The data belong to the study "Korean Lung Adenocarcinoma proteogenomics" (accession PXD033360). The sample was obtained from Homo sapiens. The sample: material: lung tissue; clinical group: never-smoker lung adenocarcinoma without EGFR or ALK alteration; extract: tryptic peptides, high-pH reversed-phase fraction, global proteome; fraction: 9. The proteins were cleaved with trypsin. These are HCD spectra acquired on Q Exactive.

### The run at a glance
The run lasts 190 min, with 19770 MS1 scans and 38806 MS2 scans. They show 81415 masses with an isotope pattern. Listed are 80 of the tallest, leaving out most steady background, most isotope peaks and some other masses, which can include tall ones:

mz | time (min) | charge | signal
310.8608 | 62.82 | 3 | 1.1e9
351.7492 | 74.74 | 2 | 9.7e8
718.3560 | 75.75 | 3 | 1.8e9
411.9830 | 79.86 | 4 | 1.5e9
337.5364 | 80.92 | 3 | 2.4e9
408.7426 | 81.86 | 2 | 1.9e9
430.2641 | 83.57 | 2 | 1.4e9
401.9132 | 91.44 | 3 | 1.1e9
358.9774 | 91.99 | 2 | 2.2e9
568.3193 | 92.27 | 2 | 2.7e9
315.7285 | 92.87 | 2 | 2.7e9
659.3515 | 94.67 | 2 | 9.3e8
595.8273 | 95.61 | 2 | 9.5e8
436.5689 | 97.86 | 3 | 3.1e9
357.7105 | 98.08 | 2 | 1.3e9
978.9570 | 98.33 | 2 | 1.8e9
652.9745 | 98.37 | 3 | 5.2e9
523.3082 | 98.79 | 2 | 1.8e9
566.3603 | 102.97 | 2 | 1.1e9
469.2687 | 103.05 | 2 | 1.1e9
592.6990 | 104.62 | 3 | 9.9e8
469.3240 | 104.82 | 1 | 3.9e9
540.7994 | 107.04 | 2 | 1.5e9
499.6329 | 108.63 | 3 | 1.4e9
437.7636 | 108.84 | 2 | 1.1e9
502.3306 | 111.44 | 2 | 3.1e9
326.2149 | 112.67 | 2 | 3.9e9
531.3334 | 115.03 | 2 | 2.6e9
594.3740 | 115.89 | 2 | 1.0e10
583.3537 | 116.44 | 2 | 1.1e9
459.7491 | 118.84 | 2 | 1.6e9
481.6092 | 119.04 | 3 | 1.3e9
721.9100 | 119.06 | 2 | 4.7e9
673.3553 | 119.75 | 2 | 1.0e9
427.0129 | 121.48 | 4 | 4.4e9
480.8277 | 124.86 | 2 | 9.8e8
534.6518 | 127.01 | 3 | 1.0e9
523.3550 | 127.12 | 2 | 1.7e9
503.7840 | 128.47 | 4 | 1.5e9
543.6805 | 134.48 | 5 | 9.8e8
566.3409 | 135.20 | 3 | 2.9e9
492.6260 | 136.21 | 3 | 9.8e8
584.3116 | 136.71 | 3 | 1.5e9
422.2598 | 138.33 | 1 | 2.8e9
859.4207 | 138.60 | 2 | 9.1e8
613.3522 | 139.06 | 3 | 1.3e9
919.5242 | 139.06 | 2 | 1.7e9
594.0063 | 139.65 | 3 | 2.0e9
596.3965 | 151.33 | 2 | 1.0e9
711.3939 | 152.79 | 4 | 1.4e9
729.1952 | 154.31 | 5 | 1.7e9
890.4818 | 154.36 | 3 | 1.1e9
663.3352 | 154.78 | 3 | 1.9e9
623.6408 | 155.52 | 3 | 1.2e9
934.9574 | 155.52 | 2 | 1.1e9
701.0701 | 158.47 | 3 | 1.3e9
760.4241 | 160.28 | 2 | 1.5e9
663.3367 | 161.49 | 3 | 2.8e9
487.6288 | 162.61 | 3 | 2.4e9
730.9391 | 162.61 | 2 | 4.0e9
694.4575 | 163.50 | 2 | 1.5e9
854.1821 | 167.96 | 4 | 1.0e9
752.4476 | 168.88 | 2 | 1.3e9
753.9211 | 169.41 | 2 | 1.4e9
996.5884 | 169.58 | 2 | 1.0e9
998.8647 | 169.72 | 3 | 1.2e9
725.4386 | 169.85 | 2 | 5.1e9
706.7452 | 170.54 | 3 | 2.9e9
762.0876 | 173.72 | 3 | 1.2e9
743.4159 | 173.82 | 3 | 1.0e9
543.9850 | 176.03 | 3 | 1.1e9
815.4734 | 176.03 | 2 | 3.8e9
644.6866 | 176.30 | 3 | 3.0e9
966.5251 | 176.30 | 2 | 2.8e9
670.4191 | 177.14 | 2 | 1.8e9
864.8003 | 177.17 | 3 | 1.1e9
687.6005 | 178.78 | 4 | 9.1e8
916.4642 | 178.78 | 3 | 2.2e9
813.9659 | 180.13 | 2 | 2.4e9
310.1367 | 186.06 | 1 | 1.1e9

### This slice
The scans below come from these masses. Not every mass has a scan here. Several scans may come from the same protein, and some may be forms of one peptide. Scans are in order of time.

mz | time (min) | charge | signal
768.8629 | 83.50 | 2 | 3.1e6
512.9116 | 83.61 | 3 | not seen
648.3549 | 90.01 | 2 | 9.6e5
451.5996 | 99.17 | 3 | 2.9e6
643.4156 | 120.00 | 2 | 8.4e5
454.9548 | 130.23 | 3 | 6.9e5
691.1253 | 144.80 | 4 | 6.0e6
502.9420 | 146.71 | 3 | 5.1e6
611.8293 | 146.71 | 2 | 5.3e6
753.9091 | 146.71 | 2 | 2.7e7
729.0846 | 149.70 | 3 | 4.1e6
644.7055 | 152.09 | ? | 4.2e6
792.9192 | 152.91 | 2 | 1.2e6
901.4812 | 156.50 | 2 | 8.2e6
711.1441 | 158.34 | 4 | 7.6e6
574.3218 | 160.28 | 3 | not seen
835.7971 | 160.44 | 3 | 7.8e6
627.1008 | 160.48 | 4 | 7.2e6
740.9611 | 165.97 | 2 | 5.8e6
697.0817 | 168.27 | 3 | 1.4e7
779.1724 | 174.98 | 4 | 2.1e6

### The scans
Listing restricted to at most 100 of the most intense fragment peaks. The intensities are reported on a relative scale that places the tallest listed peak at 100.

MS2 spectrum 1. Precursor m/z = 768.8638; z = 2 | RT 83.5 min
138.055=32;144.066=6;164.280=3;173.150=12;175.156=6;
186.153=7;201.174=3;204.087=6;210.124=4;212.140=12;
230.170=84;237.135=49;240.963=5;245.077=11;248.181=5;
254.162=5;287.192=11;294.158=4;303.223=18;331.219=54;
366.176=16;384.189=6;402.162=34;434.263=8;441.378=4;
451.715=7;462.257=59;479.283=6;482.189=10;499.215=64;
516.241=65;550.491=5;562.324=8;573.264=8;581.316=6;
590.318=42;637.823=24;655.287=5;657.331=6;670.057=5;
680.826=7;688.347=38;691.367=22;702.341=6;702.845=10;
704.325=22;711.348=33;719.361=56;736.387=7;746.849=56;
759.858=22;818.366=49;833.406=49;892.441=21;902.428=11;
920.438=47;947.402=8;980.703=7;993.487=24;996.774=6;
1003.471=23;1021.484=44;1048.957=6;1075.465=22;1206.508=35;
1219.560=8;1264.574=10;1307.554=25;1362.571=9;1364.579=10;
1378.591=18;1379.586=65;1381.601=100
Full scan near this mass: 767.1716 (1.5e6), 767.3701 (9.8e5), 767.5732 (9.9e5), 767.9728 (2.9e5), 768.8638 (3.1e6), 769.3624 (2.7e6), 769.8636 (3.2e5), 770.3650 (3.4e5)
Peptide call: (tmt)-TMQENSTPRED 99%
Source protein: Complement C1s subcomponent (C1S, P09871)
Annotated peaks: 230.170 is cleaved tag, 516.241 is y4, 499.215 is y4-NH3, 462.257 is b2, 719.361 is b4, 331.219 is b1, 833.406 is b5, 818.366 is y7, 920.438 is b6, 1021.484 is b7, 590.318 is b3, 1206.508 is y10, 402.162 is y3-NH3, 993.487 is a7, 637.823 is b9++, 1003.471 is b7-H2O, 691.367 is a4, 1075.465 is y9, 759.858 is prec-H2O++, 704.325 is y6, 892.441 is a6, 303.223 is a1, 245.077 is y2-H2O, 902.428 is b6-H2O, 702.845 is b10++ M+1, 947.402 is y8, 434.263 is a2, 562.324 is a3, 702.341 is b10++, 254.162 is internal PR

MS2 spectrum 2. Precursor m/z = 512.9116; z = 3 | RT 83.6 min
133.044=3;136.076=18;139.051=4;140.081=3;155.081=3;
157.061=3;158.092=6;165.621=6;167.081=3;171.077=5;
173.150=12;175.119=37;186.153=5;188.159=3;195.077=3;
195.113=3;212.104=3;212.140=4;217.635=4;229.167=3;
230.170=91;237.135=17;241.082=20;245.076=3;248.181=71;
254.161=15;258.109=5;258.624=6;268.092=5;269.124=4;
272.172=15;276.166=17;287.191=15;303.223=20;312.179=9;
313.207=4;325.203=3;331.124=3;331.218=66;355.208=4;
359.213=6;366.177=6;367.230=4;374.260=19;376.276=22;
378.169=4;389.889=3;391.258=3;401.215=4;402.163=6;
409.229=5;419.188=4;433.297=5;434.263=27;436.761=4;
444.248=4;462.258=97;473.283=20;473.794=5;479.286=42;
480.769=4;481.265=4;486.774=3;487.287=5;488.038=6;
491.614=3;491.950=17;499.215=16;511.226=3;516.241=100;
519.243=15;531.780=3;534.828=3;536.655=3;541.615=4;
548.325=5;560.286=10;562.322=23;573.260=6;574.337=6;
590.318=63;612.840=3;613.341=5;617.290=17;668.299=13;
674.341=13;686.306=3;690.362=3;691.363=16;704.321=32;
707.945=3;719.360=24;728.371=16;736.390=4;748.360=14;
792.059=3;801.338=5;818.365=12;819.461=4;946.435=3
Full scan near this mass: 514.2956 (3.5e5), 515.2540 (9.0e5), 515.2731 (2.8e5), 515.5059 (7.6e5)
Same neutral mass as scan 1, at another charge and at about the same time. The peaks in common include that scan's b1, b2, b3, b4, y4, y6 and y7.
Peptide call: (tmt)-TMQENSTPRED 99%
Source protein: Complement C1s subcomponent (C1S, P09871)
Annotated peaks: 516.241 is y4, 462.258 is b2, 230.170 is cleaved tag, 331.218 is b1, 590.318 is b3, 704.321 is y6, 434.263 is a2, 719.360 is b4, 562.322 is a3, 303.223 is a1, 617.290 is y5, 691.363 is a4, 499.215 is y4-NH3, 254.161 is internal PR, 818.365 is y7, 258.624 is y4++, 402.163 is y3-NH3, 801.338 is y7-NH3, 258.109 is internal QE, 419.188 is y3, 444.248 is b2-H2O, 355.208 is internal TPR, 686.306 is y6-H2O, 331.124 is internal ENS, 245.076 is y2-H2O

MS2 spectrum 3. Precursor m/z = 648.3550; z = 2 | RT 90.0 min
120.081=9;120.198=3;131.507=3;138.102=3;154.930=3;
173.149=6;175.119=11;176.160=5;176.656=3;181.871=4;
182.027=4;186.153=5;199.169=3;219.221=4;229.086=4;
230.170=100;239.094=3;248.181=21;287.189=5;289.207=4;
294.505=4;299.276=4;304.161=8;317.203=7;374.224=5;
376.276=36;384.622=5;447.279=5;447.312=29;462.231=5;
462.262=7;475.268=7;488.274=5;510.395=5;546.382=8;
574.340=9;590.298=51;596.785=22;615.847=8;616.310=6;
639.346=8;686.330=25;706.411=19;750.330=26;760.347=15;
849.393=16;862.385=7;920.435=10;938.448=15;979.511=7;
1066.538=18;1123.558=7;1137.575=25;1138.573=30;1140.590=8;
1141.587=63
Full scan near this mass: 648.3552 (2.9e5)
Peptide call: (tmt)-SGTDC(cam)VAK(tmt) 99%
Source protein: Alpha-2-HS-glycoprotein (AHSG, P02765)
Annotated peaks: 230.170 is cleaved tag, 590.298 is b4, 376.276 is y1, 447.312 is y2, 750.330 is b5, 706.411 is y4, 849.393 is b6, 920.435 is b7, 546.382 is y3, 639.346 is prec-H2O++, 979.511 is y7, 475.268 is b3, 317.203 is b1, 374.224 is b2, 447.279 is a3, 289.207 is a1

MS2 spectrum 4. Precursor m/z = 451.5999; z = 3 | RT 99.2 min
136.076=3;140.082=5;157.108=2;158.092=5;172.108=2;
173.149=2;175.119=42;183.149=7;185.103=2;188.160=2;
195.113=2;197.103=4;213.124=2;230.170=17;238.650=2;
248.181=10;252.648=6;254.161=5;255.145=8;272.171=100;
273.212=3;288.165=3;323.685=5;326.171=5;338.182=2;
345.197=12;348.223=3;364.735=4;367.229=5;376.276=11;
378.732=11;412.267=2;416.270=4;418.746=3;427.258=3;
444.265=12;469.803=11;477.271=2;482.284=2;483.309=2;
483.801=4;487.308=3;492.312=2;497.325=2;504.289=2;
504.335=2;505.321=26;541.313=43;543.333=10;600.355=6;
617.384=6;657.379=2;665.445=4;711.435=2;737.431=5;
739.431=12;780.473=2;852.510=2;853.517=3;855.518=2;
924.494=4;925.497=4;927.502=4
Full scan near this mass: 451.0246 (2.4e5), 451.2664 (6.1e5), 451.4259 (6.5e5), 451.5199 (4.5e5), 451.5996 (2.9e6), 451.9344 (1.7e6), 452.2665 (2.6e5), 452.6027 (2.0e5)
Peptide call: (tmt)-DVVGRPIDPR 99%
Source protein: SR-related and CTD-associated factor 8 (SCAF8, Q9UPN6)
Annotated peaks: 272.171 is y2, 541.313 is b8++, 175.119 is y1, 230.170 is cleaved tag, 739.431 is b5-NH3, 444.265 is b2, 345.197 is b1, 378.732 is b5++, 543.333 is b3, 255.145 is y2-NH3, 600.355 is b4, 158.092 is y1-NH3, 326.171 is internal PID, 254.161 is y2-H2O, 416.270 is a2, 483.801 is b7++, 427.258 is b6++, 418.746 is b6-NH3++, 412.267 is internal VVGR, 157.108 is y1-H2O

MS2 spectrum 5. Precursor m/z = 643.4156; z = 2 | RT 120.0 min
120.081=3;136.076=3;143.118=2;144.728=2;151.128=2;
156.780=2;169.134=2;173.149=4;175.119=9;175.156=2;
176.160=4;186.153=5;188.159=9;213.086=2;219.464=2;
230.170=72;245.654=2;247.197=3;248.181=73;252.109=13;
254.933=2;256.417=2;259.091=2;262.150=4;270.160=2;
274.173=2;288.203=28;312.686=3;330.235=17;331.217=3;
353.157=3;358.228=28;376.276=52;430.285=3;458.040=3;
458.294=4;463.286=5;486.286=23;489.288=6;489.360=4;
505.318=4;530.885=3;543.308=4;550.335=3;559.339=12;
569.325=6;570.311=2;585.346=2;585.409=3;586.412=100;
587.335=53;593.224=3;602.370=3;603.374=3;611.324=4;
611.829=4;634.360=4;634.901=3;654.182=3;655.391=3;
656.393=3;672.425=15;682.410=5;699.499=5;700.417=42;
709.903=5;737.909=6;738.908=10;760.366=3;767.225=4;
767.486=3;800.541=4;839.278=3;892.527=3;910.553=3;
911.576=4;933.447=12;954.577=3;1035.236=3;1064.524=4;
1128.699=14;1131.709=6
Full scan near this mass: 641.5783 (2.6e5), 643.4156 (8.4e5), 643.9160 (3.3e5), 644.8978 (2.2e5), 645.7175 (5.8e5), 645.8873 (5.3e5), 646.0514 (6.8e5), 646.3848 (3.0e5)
Peptide call: (tmt)-QQTIPLK(tmt) 99%
Source protein: HAUS augmin-like complex subunit 1 (HAUS1, Q96CS2)
Annotated peaks: 586.412 is y3, 230.170 is cleaved tag, 587.335 is b3, 376.276 is y1, 700.417 is b4, 358.228 is b1, 486.286 is b2, 330.235 is a1, 672.425 is a4, 559.339 is a3, 569.325 is b3-H2O, 699.499 is y4, 682.410 is b4-H2O, 800.541 is y5, 489.360 is y2, 911.576 is y6-NH3, 458.294 is a2, 910.553 is b6, 634.901 is prec-NH3++, 570.311 is b3-NH3

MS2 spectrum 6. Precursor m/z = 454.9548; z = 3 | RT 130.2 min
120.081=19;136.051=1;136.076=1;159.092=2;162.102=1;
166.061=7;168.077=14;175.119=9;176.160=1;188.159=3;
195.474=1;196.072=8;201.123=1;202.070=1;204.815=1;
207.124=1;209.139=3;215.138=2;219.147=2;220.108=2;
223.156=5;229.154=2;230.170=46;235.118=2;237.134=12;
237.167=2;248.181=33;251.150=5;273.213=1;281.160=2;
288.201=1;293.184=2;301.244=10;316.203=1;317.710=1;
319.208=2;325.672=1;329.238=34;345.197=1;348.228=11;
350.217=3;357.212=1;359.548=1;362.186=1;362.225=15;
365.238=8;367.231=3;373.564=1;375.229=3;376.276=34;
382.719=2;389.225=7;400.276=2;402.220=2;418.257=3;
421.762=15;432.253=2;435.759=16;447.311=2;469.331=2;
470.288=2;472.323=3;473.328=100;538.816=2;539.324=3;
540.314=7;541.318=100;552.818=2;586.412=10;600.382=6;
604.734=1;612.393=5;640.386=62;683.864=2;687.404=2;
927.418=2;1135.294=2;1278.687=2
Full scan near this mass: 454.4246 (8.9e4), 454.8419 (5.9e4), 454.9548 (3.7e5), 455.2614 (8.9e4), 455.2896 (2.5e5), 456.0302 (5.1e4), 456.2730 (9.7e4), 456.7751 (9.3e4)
Peptide call: (tmt)-VPDVHLPK(tmt) 95%
Source protein: Periaxin (PRX, Q9BXM0)
Annotated peaks: 541.318 is b3, 473.328 is y2, 640.386 is b4, 230.170 is cleaved tag, 329.238 is b1, 376.276 is y1, 237.134 is internal VH, 586.412 is y3, 301.244 is a1, 389.225 is b5++, 223.156 is internal HL-CO, 251.150 is internal HL, 612.393 is a4, 350.217 is internal VHL, 209.139 is internal VH-CO, 237.167 is y2++

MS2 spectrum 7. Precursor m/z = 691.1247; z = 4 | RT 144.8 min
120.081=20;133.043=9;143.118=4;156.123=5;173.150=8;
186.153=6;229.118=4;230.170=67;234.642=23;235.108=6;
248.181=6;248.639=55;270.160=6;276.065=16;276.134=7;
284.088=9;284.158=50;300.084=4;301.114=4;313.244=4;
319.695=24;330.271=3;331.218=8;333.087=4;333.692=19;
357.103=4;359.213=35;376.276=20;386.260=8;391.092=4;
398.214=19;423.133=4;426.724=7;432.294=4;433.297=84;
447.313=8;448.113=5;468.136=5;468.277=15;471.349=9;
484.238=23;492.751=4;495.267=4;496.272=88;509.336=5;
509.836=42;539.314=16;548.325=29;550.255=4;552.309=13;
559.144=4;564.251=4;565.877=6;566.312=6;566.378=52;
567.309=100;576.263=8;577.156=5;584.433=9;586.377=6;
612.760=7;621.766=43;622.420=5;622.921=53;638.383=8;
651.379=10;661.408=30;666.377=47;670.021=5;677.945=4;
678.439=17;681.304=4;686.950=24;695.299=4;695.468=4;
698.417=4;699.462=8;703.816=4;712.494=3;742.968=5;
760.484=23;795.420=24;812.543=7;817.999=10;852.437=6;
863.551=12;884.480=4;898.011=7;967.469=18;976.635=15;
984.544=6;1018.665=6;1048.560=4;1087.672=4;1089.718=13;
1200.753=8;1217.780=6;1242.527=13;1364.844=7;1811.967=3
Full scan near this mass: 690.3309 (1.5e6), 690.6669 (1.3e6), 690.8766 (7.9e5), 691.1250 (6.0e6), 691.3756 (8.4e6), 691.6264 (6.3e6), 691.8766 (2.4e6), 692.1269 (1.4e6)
Peptide call: (tmt)-EHAVEGDC(cam)DFQLLK(tmt)LDGK(tmt) 99%
Source protein: Alpha-2-HS-glycoprotein (AHSG, P02765)
Annotated peaks: 567.309 is b3, 496.272 is b2, 433.297 is y2, 230.170 is cleaved tag, 248.639 is b2++, 622.921 is y7++, 566.378 is y6++, 284.158 is b3++, 666.377 is b4, 621.766 is b9++, 509.836 is y5++, 359.213 is b1, 661.408 is y4, 548.325 is y3, 795.420 is b5, 686.950 is y8++, 484.238 is b7++, 760.484 is y9++, 120.081 is Imm-F, 376.276 is y1, 398.214 is b5++, 333.692 is b4++, 967.469 is b7, 678.439 is y8-NH3++, 276.065 is internal DC(cam), 539.314 is a3, 468.277 is a2, 1242.527 is b9, 817.999 is y10++, 133.043 is Imm-C(cam), 471.349 is internal LK(tmt), 584.433 is internal LLK(tmt), 699.462 is internal LK(tmt)LD, 331.218 is a1, 638.383 is a4, 612.760 is b9-H2O++, 276.134 is internal FQ, 898.011 is y11++, 426.724 is b6++, 586.377 is internal K(tmt)LD, 852.437 is b6, 1018.665 is y5, 448.113 is internal GDC(cam)D, 229.118 is internal VE, 423.133 is internal C(cam)DF, 695.299 is b10++, 391.092 is internal DC(cam)D, 564.251 is b8++, 1048.560 is y14++, 333.087 is internal GDC(cam), 677.945 is y8-H2O++, 712.494 is internal QLLK(tmt)

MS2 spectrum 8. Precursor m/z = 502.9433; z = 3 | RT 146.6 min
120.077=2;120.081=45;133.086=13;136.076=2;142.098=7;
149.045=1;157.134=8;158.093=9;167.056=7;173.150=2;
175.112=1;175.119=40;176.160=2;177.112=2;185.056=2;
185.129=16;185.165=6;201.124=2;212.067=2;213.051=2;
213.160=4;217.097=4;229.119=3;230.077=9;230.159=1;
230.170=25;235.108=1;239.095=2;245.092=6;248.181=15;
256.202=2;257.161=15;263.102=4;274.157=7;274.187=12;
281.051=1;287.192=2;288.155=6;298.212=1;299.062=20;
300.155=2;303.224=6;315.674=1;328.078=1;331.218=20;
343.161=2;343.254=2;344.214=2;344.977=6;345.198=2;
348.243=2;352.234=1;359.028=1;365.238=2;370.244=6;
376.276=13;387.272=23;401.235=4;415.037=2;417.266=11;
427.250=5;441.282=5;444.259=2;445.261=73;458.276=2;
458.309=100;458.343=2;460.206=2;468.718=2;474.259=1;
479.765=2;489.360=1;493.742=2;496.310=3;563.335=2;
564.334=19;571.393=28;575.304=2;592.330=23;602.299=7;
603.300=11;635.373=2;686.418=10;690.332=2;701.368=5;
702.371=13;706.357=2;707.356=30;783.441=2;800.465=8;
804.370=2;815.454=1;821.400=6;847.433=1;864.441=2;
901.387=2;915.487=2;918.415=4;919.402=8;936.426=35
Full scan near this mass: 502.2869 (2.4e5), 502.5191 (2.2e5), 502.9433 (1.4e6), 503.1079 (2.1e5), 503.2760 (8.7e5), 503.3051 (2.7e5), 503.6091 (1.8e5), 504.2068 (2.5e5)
Peptide call: (tmt)-TNFDNDIALVR 99%
Source protein: Complement C1s subcomponent (C1S, P09871)
Annotated peaks: 458.309 is y4, 445.261 is b2, 120.081 is Imm-F, 175.119 is y1, 936.426 is b6, 707.356 is b4, 571.393 is y5, 230.170 is cleaved tag, 592.330 is b3, 387.272 is y3, 331.218 is b1, 564.334 is a3, 185.129 is internal IA, 257.161 is y2-NH3, 274.187 is y2, 417.266 is a2, 686.418 is y6, 230.077 is internal DN, 158.093 is y1-NH3, 919.402 is b6-NH3, 157.134 is internal IA-CO, 800.465 is y7, 303.224 is a1, 185.165 is internal LV-CO, 821.400 is b5, 370.244 is y3-NH3, 427.250 is b2-H2O, 441.282 is y4-NH3, 213.160 is internal LV, 263.102 is internal FD, 918.415 is b6-H2O, 229.119 is internal DI, 690.332 is b4-NH3, 804.370 is b5-NH3, 300.155 is internal DIA, 201.124 is internal DI-CO, 915.487 is y8, 783.441 is y7-NH3, 575.304 is b3-NH3, 343.161 is internal NDI, 235.108 is internal FD-CO, 298.212 is internal IAL

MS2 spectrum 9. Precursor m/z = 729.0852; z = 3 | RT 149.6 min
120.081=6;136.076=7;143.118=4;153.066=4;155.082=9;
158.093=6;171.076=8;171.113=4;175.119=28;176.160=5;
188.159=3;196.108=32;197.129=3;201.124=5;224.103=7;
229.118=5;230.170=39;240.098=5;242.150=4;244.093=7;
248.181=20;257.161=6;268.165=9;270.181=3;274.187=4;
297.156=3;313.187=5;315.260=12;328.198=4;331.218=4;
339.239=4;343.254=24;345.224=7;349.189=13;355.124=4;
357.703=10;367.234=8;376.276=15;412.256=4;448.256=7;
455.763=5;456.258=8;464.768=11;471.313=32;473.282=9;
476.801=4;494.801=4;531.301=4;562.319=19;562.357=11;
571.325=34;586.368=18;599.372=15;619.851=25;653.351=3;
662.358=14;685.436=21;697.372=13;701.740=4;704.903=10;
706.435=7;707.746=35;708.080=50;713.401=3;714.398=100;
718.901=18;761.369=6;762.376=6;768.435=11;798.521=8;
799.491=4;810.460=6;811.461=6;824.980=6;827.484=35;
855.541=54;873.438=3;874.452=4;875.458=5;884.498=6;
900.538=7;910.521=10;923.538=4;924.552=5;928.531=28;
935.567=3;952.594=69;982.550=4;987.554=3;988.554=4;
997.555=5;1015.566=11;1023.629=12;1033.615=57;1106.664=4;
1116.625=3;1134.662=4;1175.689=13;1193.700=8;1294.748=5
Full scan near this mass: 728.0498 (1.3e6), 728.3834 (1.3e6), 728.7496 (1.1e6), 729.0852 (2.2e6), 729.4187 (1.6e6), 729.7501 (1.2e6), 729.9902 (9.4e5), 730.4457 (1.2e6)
Peptide call: (tmt)-LQQDLTSM(ox)APGLVIQAVR 90%
Source protein: Erlin-2 (ERLIN2, O94905)
Annotated peaks: 714.398 is b4, 952.594 is y9, 855.541 is y8, 708.080 is prec-CH4SO+++ M+1, 230.170 is cleaved tag, 707.746 is prec-CH4SO+++, 827.484 is b5, 471.313 is b2, 928.531 is b6, 175.119 is y1, 343.254 is b1, 685.436 is y6, 586.368 is y5, 599.372 is b3, 697.372 is b4-NH3, 315.260 is a1, 1023.629 is y10, 1015.566 is b7, 910.521 is b6-H2O, 268.165 is internal PGL, 155.082 is internal PG, 473.282 is y4, 367.234 is internal PGLV, 798.521 is y7, 456.258 is y4-NH3, 1193.700 is y12-CH4SO, 244.093 is internal QD, 345.224 is y3, 900.538 is a6, 811.461 is b5-NH3 M+1, 810.460 is b5-NH3, 158.093 is y1-NH3, 257.161 is y2-NH3, 997.555 is b7-H2O, 313.187 is internal IQA, 201.124 is internal DL-CO, 229.118 is internal DL, 1294.748 is y13-CH4SO, 1106.664 is y11-CH4SO, 242.150 is internal IQ, 799.491 is a5, 274.187 is y2, 143.118 is internal GL-CO, 412.256 is internal VIQA, 171.113 is internal GL, 328.198 is y3-NH3, 476.801 is y9++, 935.567 is y9-NH3, 270.181 is internal GLV

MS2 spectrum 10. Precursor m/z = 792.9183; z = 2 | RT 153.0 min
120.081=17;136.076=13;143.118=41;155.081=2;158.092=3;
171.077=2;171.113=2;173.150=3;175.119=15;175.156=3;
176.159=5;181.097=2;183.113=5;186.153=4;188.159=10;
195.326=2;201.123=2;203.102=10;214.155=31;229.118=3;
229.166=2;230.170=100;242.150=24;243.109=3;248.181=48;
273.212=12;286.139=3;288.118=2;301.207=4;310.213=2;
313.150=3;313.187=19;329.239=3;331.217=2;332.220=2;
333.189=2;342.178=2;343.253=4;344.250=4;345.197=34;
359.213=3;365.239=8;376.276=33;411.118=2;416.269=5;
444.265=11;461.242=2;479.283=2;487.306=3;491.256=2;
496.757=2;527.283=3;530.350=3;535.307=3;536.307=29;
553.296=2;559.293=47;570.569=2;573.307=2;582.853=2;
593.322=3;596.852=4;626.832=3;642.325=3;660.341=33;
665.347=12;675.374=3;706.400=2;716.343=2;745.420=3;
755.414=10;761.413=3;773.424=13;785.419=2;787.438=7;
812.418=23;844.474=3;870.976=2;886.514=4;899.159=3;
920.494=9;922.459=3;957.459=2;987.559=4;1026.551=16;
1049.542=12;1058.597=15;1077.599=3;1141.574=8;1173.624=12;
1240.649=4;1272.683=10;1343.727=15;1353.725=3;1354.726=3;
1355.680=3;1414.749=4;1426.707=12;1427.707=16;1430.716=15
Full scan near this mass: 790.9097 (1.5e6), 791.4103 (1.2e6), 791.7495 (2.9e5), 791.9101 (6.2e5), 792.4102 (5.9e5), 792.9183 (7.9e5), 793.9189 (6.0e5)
Peptide call: (tmt)-DVDTIFEC(cam)K(tmt) 99%
Source protein: Zinc finger protein 800 (ZNF800, Q2TB10)
Annotated peaks: 230.170 is cleaved tag, 559.293 is b3, 345.197 is b1, 376.276 is y1, 660.341 is b4, 536.307 is y2, 812.418 is y4, 120.081 is Imm-F, 1026.551 is y6, 773.424 is b5, 665.347 is y3, 1049.542 is b7, 444.265 is b2, 755.414 is b5-H2O, 920.494 is b6, 1141.574 is y7, 416.269 is a2, 1240.649 is y8, 642.325 is b4-H2O

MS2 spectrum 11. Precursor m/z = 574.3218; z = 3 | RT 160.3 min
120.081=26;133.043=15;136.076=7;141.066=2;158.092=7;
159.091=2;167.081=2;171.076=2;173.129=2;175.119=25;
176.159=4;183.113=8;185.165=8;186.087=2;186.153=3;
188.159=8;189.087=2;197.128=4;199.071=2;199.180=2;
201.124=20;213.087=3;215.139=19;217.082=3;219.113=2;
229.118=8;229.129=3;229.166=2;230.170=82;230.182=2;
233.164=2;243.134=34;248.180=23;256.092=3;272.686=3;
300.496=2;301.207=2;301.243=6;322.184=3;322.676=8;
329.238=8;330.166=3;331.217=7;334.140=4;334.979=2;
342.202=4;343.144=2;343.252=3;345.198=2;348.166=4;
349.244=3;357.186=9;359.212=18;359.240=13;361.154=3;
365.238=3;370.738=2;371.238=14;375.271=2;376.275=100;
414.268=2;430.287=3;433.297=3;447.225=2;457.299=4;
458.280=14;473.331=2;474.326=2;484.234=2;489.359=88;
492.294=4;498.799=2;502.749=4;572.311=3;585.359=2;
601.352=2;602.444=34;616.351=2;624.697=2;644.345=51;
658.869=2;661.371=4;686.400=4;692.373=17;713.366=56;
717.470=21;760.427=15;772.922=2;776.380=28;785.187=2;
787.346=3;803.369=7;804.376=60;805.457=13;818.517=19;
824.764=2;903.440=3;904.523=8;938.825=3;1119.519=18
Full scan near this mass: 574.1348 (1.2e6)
Peptide call: (tmt)-EVDAC(cam)VTDLLK(tmt) 99%
Source protein: Selenocysteine insertion sequence-binding protein 2 (SECISBP2, Q96T21)
Annotated peaks: 376.275 is y1, 489.359 is y2, 230.170 is cleaved tag, 804.376 is b5, 644.345 is b4, 602.444 is y3, 776.380 is a5, 717.470 is y4, 201.124 is internal VT, 818.517 is y5, 1119.519 is b8, 359.212 is b1, 133.043 is Imm-C(cam), 458.280 is b2, 359.240 is y4++, 183.113 is internal VT-H2O, 229.118 is internal DL, 331.217 is a1, 342.202 is internal DLL, 903.440 is b6, 217.082 is internal TD, 430.287 is a2, 361.154 is internal C(cam)VT, 330.166 is internal TDL, 173.129 is internal VT-CO, 616.351 is a4, 343.144 is internal C(cam)VT-H2O, 189.087 is internal TD-CO, 199.071 is internal TD-H2O

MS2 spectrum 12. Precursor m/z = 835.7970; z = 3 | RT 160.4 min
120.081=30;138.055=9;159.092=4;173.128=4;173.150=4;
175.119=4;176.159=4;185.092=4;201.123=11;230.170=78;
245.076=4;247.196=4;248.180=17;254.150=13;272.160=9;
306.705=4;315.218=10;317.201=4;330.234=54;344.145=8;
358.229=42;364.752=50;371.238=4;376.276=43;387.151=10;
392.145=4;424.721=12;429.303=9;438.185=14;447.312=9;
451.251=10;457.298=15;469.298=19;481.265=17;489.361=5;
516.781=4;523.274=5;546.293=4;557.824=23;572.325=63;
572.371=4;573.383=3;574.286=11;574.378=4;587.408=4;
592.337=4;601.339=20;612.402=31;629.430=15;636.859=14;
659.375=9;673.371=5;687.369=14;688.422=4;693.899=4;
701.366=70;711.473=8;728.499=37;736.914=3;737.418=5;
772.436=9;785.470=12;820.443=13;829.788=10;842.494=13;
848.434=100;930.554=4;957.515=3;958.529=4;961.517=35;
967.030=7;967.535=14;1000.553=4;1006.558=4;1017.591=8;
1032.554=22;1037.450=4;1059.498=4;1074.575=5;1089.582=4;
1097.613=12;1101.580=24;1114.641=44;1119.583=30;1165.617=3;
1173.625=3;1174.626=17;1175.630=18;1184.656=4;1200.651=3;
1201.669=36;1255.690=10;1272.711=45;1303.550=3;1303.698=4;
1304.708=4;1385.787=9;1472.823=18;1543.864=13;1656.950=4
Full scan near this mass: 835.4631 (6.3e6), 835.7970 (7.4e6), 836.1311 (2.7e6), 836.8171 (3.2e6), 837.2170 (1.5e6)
Peptide call: (tmt)-QVDEFLASIASPSSDVPRK(tmt) as its M+1 isotope 99%
Source protein: Inositol hexakisphosphate and diphosphoinositol-pentakisphosphate kinase 2 (PPIP5K2, O43314)
Annotated peaks: 848.434 is b5, 230.170 is cleaved tag, 701.366 is b4, 572.325 is b3, 330.234 is a1, 364.752 is y4++, 1272.711 is y10, 1114.641 is y8, 376.276 is y1, 358.229 is b1, 728.499 is y4, 1201.669 is y9, 961.517 is b6, 612.402 is y3-NH3, 120.081 is Imm-F, 1119.583 is b8, 1101.580 is b8-H2O, 557.824 is y8++, 1032.554 is b7, 601.339 is y9++, 1472.823 is y12, 629.430 is y3, 457.298 is b2, 967.535 is y16++ M+1, 636.859 is y10++, 254.150 is internal LAS-H2O, 1543.864 is y13, 820.443 is a5, 1097.613 is y8-NH3, 201.123 is internal SI, 1255.690 is y10-NH3, 387.151 is internal PSSD, 315.218 is y3++, 829.788 is prec-NH3+++, 772.436 is y13++, 272.160 is internal LAS, 429.303 is a2, 1385.787 is y11, 344.145 is internal VDE, 711.473 is y4-NH3, 1017.591 is y7, 967.030 is y16++, 673.371 is a4, 737.418 is y12++ M+1, 185.092 is internal SP, 245.076 is internal DE, 306.705 is y3-NH3++, 392.145 is internal DEF, 173.128 is internal SI-CO, 1184.656 is y9-NH3, 592.337 is y9-H2O++, 1656.950 is y14, 930.554 is y6, 1304.708 is b10 M+1, 1303.698 is b10, 1000.553 is y7-NH3, 736.914 is y12++

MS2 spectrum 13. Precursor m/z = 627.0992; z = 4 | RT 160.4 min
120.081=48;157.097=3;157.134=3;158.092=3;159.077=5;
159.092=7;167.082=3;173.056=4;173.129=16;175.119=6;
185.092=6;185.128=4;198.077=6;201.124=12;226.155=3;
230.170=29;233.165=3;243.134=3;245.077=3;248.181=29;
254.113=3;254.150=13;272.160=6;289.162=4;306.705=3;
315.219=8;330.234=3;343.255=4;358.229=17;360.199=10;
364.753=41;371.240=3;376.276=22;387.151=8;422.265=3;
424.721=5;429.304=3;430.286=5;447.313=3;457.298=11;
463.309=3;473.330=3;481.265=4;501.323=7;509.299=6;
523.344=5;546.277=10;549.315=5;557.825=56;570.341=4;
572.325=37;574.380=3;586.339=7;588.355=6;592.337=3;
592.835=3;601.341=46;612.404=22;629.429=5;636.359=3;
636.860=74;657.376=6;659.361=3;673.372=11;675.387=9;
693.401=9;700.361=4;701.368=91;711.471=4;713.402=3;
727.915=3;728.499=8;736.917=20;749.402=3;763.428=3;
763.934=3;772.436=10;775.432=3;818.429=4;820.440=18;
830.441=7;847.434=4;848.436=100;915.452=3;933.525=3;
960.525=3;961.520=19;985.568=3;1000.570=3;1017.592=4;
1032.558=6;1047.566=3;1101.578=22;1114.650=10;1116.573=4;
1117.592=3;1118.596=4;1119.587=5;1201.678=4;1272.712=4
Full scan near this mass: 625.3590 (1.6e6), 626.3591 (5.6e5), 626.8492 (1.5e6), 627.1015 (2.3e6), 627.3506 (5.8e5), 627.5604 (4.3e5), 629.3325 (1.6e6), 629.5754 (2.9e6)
Peptide call: (tmt)-QVDEFLASIASPSSDVPRK(tmt) as its M+1 isotope 99%
Source protein: Inositol hexakisphosphate and diphosphoinositol-pentakisphosphate kinase 2 (PPIP5K2, O43314)
Annotated peaks: 848.436 is b5, 701.368 is b4, 636.860 is y10++, 557.825 is y8++, 120.081 is Imm-F, 601.341 is y9++, 364.753 is y4++, 572.325 is b3, 230.170 is cleaved tag, 376.276 is y1, 1101.578 is b8-H2O, 612.404 is y3-NH3, 736.917 is y12++, 961.520 is b6, 820.440 is a5, 358.229 is b1, 173.129 is internal SI-CO, 254.150 is internal LAS-H2O, 201.124 is internal SI, 673.372 is a4, 457.298 is b2, 1114.650 is y8, 772.436 is y13++, 693.401 is y11++, 387.151 is internal PSSD, 728.499 is y4, 315.219 is y3++, 509.299 is y7++, 1032.558 is b7, 272.160 is internal LAS, 185.092 is internal SP, 1119.587 is b8, 629.429 is y3, 159.077 is internal AS, 549.315 is y8-NH3++, 1201.678 is y9, 711.471 is y4-NH3, 1017.592 is y7, 1272.712 is y10, 185.128 is internal LA, 167.082 is internal SP-H2O, 763.934 is y13-H2O++ M+1, 157.134 is internal LA-CO, 763.428 is y13-H2O++, 157.097 is internal SP-CO, 245.077 is internal DE, 592.835 is y9-H2O++ M+1, 1000.570 is y7-NH3, 306.705 is y3-NH3++, 429.304 is a2, 933.525 is a6, 422.265 is y5++, 592.337 is y9-H2O++, 727.915 is y12-H2O++, 330.234 is a1

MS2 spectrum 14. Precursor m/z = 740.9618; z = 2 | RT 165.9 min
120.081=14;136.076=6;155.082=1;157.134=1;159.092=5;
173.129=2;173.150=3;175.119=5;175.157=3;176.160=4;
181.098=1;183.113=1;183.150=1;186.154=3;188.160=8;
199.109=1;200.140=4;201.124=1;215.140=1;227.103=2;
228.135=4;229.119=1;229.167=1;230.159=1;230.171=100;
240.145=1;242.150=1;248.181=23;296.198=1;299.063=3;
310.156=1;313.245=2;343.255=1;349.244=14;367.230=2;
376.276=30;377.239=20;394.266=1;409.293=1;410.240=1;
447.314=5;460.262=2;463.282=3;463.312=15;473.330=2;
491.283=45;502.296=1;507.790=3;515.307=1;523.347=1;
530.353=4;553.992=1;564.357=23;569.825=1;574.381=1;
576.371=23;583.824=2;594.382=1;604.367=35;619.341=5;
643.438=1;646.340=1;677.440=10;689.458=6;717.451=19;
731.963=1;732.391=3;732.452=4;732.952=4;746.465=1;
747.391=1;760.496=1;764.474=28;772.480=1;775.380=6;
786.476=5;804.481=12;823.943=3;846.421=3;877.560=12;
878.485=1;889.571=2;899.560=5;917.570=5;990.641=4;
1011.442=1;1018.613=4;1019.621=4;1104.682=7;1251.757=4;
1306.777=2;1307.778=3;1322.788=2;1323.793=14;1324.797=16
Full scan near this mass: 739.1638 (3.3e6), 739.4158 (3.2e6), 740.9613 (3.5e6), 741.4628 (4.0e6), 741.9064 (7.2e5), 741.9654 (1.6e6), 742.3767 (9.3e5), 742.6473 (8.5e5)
Peptide call: (tmt)-FNLISLTSK(tmt) 99%
Source protein: Signal-induced proliferation-associated 1-like protein 3 (SIPA1L3, O60292)
Annotated peaks: 230.171 is cleaved tag, 491.283 is b2, 604.367 is b3, 376.276 is y1, 764.474 is y5, 576.371 is a3, 564.357 is y3, 377.239 is b1, 717.451 is b4, 463.312 is y2, 349.244 is a1, 120.081 is Imm-F, 877.560 is y6, 804.481 is b5, 677.440 is y4, 1104.682 is y8, 689.458 is a4, 917.570 is b6, 786.476 is b5-H2O, 899.560 is b6-H2O, 732.952 is prec-NH3++ M+1, 228.135 is internal NL, 1019.621 is b7 M+1, 1018.613 is b7, 200.140 is internal NL-CO, 732.452 is prec-NH3++, 990.641 is y7, 173.129 is internal IS-CO, 889.571 is a6, 215.140 is internal LT, 183.113 is internal IS-H2O, 731.963 is prec-H2O++, 746.465 is y5-H2O, 201.124 is internal IS

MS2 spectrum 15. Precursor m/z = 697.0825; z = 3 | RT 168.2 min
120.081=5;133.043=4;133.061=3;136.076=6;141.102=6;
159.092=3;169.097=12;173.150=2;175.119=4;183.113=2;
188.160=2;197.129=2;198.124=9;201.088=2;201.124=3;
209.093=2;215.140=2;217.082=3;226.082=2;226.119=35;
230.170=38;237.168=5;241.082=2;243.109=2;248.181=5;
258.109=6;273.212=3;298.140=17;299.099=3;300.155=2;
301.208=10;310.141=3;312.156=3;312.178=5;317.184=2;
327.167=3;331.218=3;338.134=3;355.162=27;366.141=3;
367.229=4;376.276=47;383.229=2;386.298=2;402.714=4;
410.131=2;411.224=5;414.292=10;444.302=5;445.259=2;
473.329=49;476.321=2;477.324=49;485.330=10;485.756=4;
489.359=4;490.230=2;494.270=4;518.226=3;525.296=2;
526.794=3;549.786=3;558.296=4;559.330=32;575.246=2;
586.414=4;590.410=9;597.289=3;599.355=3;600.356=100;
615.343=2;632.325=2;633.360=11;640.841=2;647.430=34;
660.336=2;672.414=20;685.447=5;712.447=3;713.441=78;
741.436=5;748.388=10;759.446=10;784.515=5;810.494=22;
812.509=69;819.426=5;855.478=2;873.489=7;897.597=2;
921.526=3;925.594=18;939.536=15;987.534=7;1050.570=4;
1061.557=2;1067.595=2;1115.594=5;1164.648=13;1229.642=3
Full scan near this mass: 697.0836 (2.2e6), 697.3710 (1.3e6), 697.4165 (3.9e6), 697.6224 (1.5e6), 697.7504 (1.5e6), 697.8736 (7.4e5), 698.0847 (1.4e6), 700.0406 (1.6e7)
Peptide call: (tmt)-ALADIVIPQEYGITK(tmt) 99%
Source protein: Inositol hexakisphosphate and diphosphoinositol-pentakisphosphate kinase 2 (PPIP5K2, O43314)
Annotated peaks: 600.356 is b4, 713.441 is b5, 812.509 is b6, 477.324 is y2, 376.276 is y1, 230.170 is cleaved tag, 226.119 is internal PQ, 647.430 is y4, 355.162 is internal PQE, 810.494 is y5, 925.594 is b7, 939.536 is y6, 1164.648 is y8, 414.292 is b2, 301.208 is b1, 485.330 is b3, 198.124 is internal PQ-CO, 590.410 is y3, 136.076 is Imm-Y, 258.109 is internal QE, 784.515 is a6, 685.447 is a5, 1050.570 is y7-NH3, 921.526 is y6-H2O, 518.226 is internal PQEY, 273.212 is a1, 1067.595 is y7, 386.298 is a2, 300.155 is internal LAD, 215.140 is internal IT, 197.129 is internal IT-H2O, 897.597 is a7, 575.246 is internal PQEYG, 525.296 is y7-H2O++

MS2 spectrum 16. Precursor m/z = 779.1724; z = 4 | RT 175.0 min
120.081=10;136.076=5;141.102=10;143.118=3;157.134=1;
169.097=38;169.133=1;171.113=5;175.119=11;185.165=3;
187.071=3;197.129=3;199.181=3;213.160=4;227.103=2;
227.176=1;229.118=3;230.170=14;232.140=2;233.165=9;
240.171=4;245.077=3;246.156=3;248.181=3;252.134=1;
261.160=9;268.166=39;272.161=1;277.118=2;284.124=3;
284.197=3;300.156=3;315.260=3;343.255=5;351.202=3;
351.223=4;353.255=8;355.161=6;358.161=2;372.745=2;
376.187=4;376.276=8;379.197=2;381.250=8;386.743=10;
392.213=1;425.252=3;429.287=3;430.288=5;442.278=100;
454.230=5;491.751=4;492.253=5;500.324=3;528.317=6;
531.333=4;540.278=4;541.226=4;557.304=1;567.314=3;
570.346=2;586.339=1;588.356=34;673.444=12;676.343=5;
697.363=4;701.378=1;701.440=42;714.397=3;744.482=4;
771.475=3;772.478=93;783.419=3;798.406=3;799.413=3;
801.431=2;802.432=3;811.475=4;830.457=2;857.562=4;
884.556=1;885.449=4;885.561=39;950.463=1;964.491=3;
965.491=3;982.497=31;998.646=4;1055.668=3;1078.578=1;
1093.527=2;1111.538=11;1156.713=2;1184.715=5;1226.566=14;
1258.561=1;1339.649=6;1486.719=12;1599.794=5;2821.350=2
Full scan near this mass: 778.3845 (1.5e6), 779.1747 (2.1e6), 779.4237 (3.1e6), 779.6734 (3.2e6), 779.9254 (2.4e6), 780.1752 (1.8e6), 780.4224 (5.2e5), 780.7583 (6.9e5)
Peptide call: no confident match

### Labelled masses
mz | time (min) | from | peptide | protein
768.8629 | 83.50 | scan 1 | (tmt)-TMQENSTPRED | C1S
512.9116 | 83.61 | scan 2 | (tmt)-TMQENSTPRED | C1S
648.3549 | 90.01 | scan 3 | (tmt)-SGTDC(cam)VAK(tmt) | AHSG
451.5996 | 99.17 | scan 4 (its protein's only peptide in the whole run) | (tmt)-DVVGRPIDPR | SCAF8 (rests on one peptide)
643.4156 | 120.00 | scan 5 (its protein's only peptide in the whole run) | (tmt)-QQTIPLK(tmt) | HAUS1 (rests on one peptide)
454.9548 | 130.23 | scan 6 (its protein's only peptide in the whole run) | (tmt)-VPDVHLPK(tmt) | PRX (rests on one peptide)
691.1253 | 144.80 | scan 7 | (tmt)-EHAVEGDC(cam)DFQLLK(tmt)LDGK(tmt) | AHSG
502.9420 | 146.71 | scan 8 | (tmt)-TNFDNDIALVR | C1S
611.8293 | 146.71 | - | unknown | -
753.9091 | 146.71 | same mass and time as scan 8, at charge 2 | (tmt)-TNFDNDIALVR | C1S
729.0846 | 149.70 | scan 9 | (tmt)-LQQDLTSM(ox)APGLVIQAVR | ERLIN2
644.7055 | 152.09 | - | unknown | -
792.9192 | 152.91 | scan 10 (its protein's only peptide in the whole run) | (tmt)-DVDTIFEC(cam)K(tmt) | ZNF800 (rests on one peptide)
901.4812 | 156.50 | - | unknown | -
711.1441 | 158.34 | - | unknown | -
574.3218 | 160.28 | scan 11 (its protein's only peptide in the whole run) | (tmt)-EVDAC(cam)VTDLLK(tmt) | SECISBP2 (rests on one peptide)
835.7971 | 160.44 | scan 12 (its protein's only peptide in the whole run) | (tmt)-QVDEFLASIASPSSDVPRK(tmt) as its M+1 isotope | PPIP5K2 (rests on one peptide)
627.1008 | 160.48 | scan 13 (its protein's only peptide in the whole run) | (tmt)-QVDEFLASIASPSSDVPRK(tmt) as its M+1 isotope | PPIP5K2 (rests on one peptide)
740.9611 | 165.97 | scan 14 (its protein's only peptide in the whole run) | (tmt)-FNLISLTSK(tmt) | SIPA1L3 (rests on one peptide)
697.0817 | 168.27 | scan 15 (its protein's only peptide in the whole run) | (tmt)-ALADIVIPQEYGITK(tmt) | PPIP5K2 (rests on one peptide)
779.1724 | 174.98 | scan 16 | unknown | -

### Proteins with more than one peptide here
- Scans 1, 2 and 8: 2 peptides of Complement C1s subcomponent (C1S, P09871). These scans cover residues 524-534 and 678-688 of its 688 residues.
- Scans 3 and 7: 2 peptides of Alpha-2-HS-glycoprotein (AHSG, P02765). These scans cover residues 107-124 and 204-211 of its 367 residues.
- Scans 12, 13 and 15: 2 peptides of Inositol hexakisphosphate and diphosphoinositol-pentakisphosphate kinase 2 (PPIP5K2, O43314). These scans cover residues 754-768 and 1142-1160 of its 1243 residues.